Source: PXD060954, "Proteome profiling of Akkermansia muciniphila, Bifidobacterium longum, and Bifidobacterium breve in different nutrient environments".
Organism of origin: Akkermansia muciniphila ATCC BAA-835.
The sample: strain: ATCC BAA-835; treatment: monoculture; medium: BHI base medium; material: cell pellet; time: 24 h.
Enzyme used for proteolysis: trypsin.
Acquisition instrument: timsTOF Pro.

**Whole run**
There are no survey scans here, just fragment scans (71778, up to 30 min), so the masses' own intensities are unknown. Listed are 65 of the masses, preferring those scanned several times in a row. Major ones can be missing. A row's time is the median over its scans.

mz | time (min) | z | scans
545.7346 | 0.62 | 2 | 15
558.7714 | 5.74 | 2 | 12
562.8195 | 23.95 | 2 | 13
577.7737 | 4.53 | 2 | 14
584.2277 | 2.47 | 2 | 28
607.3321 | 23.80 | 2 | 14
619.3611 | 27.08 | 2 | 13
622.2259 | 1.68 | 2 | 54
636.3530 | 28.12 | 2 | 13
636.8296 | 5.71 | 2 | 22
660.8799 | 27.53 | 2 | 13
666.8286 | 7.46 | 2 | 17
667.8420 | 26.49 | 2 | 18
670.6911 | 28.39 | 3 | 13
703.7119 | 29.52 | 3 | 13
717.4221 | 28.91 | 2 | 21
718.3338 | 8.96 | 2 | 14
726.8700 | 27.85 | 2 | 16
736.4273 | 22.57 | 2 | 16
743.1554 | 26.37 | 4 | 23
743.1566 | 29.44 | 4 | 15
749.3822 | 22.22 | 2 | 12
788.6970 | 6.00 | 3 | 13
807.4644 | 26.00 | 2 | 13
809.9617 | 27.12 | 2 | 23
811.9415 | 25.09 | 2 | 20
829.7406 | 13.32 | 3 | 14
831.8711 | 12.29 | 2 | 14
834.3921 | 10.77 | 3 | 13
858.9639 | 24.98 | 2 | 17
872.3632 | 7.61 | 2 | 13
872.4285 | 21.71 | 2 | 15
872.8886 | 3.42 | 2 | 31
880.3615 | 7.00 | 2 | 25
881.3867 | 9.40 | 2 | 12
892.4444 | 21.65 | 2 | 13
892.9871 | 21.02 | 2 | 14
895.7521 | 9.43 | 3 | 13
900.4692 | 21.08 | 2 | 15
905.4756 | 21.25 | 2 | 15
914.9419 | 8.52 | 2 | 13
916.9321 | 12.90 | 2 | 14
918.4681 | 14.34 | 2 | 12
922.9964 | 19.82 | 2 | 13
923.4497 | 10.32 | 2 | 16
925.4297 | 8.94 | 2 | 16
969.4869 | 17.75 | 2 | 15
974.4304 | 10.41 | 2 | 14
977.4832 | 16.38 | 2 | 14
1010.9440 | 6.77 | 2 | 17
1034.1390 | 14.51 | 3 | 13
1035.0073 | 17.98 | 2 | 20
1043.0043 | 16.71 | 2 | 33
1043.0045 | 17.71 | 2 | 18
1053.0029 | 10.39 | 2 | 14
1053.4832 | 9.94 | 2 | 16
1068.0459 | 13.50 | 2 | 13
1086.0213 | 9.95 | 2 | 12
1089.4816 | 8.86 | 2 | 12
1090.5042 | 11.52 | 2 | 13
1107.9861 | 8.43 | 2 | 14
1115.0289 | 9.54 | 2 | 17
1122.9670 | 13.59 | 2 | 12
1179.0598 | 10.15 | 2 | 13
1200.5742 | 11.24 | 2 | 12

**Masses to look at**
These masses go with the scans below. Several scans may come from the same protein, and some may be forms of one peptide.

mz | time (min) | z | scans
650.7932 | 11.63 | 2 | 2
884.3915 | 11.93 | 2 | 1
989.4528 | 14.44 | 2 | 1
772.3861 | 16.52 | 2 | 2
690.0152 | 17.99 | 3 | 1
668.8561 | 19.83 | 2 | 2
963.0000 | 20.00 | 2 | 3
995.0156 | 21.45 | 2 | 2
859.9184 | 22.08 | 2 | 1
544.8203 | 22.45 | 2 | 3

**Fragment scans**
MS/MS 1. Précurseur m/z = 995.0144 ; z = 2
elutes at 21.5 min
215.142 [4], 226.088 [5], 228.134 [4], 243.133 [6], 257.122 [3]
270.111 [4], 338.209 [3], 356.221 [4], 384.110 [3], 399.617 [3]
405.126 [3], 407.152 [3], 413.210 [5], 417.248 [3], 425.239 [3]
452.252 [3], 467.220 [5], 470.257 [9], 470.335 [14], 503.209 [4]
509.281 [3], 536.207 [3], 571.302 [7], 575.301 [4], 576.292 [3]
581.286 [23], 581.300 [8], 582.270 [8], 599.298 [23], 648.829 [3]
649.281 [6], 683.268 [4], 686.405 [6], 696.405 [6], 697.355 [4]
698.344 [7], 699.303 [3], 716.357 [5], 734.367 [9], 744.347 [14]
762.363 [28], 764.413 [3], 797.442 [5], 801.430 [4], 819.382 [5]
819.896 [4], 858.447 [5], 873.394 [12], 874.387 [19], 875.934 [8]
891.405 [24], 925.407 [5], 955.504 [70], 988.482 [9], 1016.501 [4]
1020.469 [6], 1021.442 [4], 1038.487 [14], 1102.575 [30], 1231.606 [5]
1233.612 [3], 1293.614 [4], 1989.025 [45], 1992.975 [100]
Top candidate: NLGQALVTPYLEDGTLER
Confidence: speculative, 30%
Other possibilities: anything else (fair, 70%)
Ions assigned: precursor 1989.025; b7 696.405; y7 819.382; b8 797.442; b5-17 467.220; b4 413.210; b2 228.134; y11 1293.614; y3 417.248

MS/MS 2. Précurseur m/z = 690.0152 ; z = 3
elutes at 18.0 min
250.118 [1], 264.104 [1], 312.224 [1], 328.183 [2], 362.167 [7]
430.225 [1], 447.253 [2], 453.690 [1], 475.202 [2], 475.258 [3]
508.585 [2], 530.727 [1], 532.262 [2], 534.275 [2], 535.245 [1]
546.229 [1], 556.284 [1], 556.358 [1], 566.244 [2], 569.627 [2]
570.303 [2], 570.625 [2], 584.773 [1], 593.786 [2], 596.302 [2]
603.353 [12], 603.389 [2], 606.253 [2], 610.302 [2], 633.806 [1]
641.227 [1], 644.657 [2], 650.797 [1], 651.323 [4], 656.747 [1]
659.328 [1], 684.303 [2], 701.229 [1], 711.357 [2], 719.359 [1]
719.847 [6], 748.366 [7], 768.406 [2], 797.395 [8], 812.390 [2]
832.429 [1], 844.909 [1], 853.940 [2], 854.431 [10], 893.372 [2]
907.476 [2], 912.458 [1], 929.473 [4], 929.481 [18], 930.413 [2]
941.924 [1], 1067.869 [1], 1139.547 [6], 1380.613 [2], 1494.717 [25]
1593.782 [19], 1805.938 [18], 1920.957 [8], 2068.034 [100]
Top candidate: FDVLVGHYAHPGGDPAFIR
Confidence: firm, 99%
Other possibilities: -
Ions assigned: precursor 2068.034; y14 1494.717; y15 1593.782; y17 1805.938; y9 929.481; y5 603.353; y15^2+ 797.395; y18 1920.957; b3 362.167; b10 1139.547; b4 475.258; DVL internal 328.183; y16^3+ 569.627; b7 768.406; y16^2+ 853.940; y8 832.429; VLV internal 312.224; y13^2+ 719.359; y9-17 912.458

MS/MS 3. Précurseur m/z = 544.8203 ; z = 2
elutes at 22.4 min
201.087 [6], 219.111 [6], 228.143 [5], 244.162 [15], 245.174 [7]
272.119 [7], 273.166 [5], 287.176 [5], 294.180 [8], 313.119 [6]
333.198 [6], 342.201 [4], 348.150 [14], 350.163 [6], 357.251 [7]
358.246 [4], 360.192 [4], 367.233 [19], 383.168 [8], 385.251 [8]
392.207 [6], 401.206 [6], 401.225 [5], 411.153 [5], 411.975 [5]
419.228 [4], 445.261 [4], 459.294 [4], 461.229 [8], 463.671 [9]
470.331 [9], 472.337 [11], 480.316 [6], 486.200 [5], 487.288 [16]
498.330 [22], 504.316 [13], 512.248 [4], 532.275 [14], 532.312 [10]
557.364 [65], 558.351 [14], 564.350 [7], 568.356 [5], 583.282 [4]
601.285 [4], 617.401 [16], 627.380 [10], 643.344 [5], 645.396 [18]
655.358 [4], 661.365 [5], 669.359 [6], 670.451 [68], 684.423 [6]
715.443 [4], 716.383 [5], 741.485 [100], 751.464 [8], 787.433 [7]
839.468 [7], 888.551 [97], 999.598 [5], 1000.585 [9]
Top candidate: AEFALSLLPK
Confidence: firm, 99%
Other possibilities: -
Ions assigned: y7 741.485; y8 888.551; y6 670.451; y5 557.364; y2 244.162; b3 348.150; b5 532.275; y4 470.331; y9-17 1000.585; y3 357.251; b2 201.087; FA internal 219.111; y9-18 999.598; FALS internal 419.228

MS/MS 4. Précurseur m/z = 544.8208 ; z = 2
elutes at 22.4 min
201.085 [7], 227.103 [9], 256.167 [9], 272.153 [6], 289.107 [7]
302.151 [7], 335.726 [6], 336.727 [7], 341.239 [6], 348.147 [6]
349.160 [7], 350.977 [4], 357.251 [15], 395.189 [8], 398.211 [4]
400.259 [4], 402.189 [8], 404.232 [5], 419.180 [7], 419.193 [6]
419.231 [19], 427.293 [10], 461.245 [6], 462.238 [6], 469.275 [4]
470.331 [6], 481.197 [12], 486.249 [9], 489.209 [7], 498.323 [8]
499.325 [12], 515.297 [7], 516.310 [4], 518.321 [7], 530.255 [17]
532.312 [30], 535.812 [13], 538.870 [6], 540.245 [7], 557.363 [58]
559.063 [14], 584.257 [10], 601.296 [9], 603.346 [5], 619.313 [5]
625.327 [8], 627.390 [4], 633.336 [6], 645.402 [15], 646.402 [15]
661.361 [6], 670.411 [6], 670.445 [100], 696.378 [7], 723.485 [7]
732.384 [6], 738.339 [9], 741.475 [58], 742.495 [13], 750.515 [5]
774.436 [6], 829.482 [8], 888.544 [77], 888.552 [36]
The same precursor as scan 3 and at about the same time. Recurring here: scan 3's b2, b3, y3, y4, y5, y6, y7 and y8.
Top candidate: AEFALSLLPK
Confidence: firm, 99%
Other possibilities: -
Ions assigned: y6 670.445; y5 557.363; y7 741.475; y8 888.552; y3 357.251; precursor-18^2+ 535.812; b6-18 601.296; b2 201.085; y7-18 723.485; b3 348.147; y4 470.331; b4 419.193; b7 732.384; y6^2+ 335.726; b6 619.313

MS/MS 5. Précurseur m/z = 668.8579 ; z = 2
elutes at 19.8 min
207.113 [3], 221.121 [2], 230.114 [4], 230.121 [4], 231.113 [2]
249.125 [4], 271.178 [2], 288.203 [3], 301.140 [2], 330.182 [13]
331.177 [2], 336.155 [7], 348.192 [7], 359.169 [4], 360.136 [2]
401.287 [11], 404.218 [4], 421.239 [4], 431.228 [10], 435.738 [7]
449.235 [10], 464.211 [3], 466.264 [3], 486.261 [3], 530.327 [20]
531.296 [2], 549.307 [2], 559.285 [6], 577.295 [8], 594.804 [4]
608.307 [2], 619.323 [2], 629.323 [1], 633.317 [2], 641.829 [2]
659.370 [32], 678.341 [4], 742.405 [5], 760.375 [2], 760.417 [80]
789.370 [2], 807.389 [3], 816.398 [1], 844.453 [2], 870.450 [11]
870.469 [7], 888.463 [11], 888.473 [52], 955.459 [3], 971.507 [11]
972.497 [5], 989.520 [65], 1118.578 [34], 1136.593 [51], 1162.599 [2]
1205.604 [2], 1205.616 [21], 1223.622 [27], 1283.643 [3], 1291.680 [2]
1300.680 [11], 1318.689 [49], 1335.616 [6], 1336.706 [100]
Top candidate: ISFTQTEELLR
Confidence: firm, 99%
Other possibilities: -
Ions assigned: precursor 1336.706; y6 760.417; y8 989.520; y7 888.473; y9 1136.593; y9-18 1118.578; y5 659.370; y10 1223.622; y10-18 1205.616; y4 530.327; b3-18 330.182; y8-18 971.507; y3 401.287; b4 449.235; b4-18 431.228; b5 577.295; y7-18^2+ 435.738; b3 348.192; y7-18 870.469; SFT internal 336.155; b5-18 559.285; y8-17 972.497; y6-18 742.405; b6 678.341; TQ internal 230.114; y8-18^2+ 486.261; b7 807.389; SFTQ internal 464.211; y2 288.203; TEE internal 360.136; b7-18 789.370; b10 1162.599; y2-17 271.178

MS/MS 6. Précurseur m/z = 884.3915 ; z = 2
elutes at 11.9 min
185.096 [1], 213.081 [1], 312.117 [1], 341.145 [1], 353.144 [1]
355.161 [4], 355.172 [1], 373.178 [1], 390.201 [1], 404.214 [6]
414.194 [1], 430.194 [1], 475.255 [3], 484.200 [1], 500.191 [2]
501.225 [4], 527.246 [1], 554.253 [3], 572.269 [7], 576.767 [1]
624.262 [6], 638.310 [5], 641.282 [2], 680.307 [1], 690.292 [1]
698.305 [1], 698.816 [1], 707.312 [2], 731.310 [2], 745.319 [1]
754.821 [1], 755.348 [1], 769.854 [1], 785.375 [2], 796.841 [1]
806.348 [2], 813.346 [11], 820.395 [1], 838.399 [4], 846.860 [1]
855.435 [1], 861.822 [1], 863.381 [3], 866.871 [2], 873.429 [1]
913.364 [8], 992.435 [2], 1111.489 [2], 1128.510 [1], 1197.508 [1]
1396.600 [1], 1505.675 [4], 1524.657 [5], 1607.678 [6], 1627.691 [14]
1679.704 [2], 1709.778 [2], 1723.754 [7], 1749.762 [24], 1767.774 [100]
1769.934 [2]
Top candidate: unidentified

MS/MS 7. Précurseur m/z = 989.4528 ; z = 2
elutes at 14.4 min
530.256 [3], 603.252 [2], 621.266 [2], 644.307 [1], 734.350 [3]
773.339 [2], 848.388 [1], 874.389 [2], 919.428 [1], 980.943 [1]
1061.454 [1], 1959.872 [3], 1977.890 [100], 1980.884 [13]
Top candidate: APMASYLNAGQTENPEER
Confidence: good, 90%
Other possibilities: -
Ions assigned: precursor 1977.890; b7 734.350; y4 530.256; y7 874.389; y6 773.339; b6-18 603.252; b6 621.266; b9 919.428; b8 848.388; precursor-17^2+ 980.943; y5 644.307

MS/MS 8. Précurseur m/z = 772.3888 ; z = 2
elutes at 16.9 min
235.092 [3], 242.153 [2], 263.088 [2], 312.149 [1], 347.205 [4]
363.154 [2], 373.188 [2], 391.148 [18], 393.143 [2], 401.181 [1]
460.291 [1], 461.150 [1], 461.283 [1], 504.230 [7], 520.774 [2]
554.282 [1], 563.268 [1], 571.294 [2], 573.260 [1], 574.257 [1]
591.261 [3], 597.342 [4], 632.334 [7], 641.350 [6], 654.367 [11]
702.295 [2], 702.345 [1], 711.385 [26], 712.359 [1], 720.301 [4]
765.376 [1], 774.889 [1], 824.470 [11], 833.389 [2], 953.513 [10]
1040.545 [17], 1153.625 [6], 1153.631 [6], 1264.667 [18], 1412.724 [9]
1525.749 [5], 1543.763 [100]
Top candidate: MMQLSEIGGHLTAR
Confidence: firm, 99%
Other possibilities: -
Ions assigned: precursor 1543.763; y7 711.385; y12-17 1264.667; b3 391.148; y10 1040.545; y8 824.470; y6 654.367; y9 953.513; y13 1412.724; y12-18^2+ 632.334; b4 504.230; y11 1153.631; y12^2+ 641.350; y5 597.342; b6 720.301; y3 347.205; b5 591.261; a2 235.092; b7 833.389; y10^2+ 520.774; MQL internal 373.188; b6-18 702.295; a3 363.154; b2 263.088; y4 460.291; b5-18 573.260; a5 563.268

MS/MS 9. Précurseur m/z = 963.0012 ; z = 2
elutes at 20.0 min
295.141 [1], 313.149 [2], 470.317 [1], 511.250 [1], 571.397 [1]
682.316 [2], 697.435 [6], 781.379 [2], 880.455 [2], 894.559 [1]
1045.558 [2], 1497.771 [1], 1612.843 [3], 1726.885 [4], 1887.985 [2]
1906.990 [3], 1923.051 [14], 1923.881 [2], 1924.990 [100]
Top candidate: PTNPTGNVVTDEELGLLR
Confidence: good, 90%
Other possibilities: -
Ions assigned: precursor 1924.990; y16 1726.885; y15 1612.843; y9 1045.558; b3 313.149; b8 781.379; b9 880.455; b7 682.316; b3-18 295.141; y14-18 1497.771; y5 571.397; b5 511.250

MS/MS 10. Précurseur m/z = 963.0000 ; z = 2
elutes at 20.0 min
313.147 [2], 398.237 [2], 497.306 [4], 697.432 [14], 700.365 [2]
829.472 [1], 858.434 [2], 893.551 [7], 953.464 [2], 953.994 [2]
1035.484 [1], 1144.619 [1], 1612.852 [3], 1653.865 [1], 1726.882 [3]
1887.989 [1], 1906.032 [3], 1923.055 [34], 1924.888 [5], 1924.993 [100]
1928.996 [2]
The same precursor as scan 9 and at about the same time. The peaks in common include scan 9's b3, y15 and y16.
Top candidate: PTNPTGNVVTDEELGLLR
Confidence: tentative, 60%
Other possibilities: anything else (tentative, 40%)
Ions assigned: precursor 1924.993; y16 1726.882; y15 1612.852; b3 313.147; precursor-18^2+ 953.994; y10 1144.619; y7 829.472

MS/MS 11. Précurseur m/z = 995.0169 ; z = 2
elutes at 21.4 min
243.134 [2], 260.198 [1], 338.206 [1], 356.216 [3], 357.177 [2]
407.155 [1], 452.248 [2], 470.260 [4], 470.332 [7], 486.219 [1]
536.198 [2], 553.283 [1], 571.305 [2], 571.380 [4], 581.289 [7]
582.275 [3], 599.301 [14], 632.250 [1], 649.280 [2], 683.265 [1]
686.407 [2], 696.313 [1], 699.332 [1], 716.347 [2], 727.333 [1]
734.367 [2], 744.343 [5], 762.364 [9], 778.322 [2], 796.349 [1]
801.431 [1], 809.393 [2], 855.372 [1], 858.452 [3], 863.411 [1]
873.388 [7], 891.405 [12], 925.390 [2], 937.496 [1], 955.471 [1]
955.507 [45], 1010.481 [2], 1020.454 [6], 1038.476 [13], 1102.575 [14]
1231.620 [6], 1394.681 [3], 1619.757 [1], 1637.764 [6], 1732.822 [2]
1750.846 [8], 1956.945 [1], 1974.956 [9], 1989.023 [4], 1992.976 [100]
Top candidate: NLGQALVTPYLEDGTLER
Confidence: tentative, 45%
Other possibilities: LDTIGLTGSRYC(cam)GHIIGR (speculative, 10%); anything else (tentative, 45%)
The fragments do not clearly separate these candidates.
Ions assigned for the first candidate: precursor 1989.023

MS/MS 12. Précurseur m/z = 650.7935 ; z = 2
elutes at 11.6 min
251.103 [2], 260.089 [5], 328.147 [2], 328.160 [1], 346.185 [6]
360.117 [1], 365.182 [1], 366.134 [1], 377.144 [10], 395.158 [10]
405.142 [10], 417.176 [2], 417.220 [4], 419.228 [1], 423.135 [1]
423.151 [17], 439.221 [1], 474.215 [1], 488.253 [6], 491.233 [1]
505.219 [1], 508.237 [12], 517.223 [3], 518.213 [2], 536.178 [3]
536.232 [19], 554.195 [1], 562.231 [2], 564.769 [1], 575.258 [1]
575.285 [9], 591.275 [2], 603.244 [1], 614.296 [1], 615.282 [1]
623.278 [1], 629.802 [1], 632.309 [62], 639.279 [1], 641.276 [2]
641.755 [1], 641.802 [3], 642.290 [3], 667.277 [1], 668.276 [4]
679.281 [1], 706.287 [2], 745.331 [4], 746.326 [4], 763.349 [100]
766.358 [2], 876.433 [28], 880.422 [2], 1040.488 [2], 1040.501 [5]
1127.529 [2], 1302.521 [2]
Top candidate: none found
Seems to contain ions of: GDSYIMGSAANGR (2+), giving b3 260.089; y3 346.185; y4 417.220; b4 423.151; b5 536.232; y7 632.309; b6 667.277; y8 763.349; y9 876.433

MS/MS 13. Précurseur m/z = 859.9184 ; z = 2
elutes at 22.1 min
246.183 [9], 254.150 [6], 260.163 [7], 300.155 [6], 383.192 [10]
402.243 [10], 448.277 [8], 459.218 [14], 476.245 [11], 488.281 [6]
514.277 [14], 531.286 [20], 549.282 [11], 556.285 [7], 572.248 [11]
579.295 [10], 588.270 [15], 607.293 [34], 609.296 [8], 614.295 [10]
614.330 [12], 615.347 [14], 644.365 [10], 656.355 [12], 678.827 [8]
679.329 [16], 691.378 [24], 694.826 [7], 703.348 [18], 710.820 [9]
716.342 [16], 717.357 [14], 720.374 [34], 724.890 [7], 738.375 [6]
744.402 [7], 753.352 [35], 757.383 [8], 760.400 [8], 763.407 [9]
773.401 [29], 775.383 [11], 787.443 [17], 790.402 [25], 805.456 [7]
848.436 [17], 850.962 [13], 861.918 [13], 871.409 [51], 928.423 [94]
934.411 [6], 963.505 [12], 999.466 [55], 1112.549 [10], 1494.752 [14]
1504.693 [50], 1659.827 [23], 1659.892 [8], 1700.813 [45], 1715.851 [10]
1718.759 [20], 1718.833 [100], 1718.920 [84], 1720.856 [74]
Top candidate: TLFNMLAGPC(cam)PDGAVR
Confidence: firm, 99%
Other possibilities: -
Ions assigned: precursor 1718.833; y9 928.423; y10 999.466; y8 871.409; y14 1504.693; b5 607.293; b6 720.374; b7-18 773.401; b6-17 703.348; b8 848.436; y13^2+ 679.329; b4-17 459.218; y6 614.330; b4 476.245; a5 579.295; y4 402.243; y11 1112.549

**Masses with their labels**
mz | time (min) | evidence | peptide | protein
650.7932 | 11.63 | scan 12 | not assigned | -
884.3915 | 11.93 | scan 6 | not assigned | -
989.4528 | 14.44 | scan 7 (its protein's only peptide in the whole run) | APMASYLNAGQTENPEER | DNA recombination protein RmuC (B2ULX8) (rests on one peptide)
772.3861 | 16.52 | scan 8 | MMQLSEIGGHLTAR | Aminotransferase class I and II (B2UL36)
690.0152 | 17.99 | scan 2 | FDVLVGHYAHPGGDPAFIR | Aminotransferase class I and II (B2UL36)
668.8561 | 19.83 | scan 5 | ISFTQTEELLR | Aminotransferase class I and II (B2UL36)
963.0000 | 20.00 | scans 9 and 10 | PTNPTGNVVTDEELGLLR | Aminotransferase class I and II (B2UL36)
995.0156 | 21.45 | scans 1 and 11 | NLGQALVTPYLEDGTLER (only a guess) | Aminotransferase class I and II (B2UL36), if the peptide is right
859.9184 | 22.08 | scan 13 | TLFNMLAGPC(cam)PDGAVR | Aminotransferase class I and II (B2UL36)
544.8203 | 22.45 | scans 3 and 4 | AEFALSLLPK | Aminotransferase class I and II (B2UL36)

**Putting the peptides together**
- Scans 2, 3, 4, 5, 8, 9 and 13: 6 peptides of Aminotransferase class I and II (Amuc_1487, B2UL36). These scans cover residues 1-14, 66-84, 115-130, 192-209, 318-327 and 397-407 of its 424 residues. Scans 1, 10 and 11 may belong here too.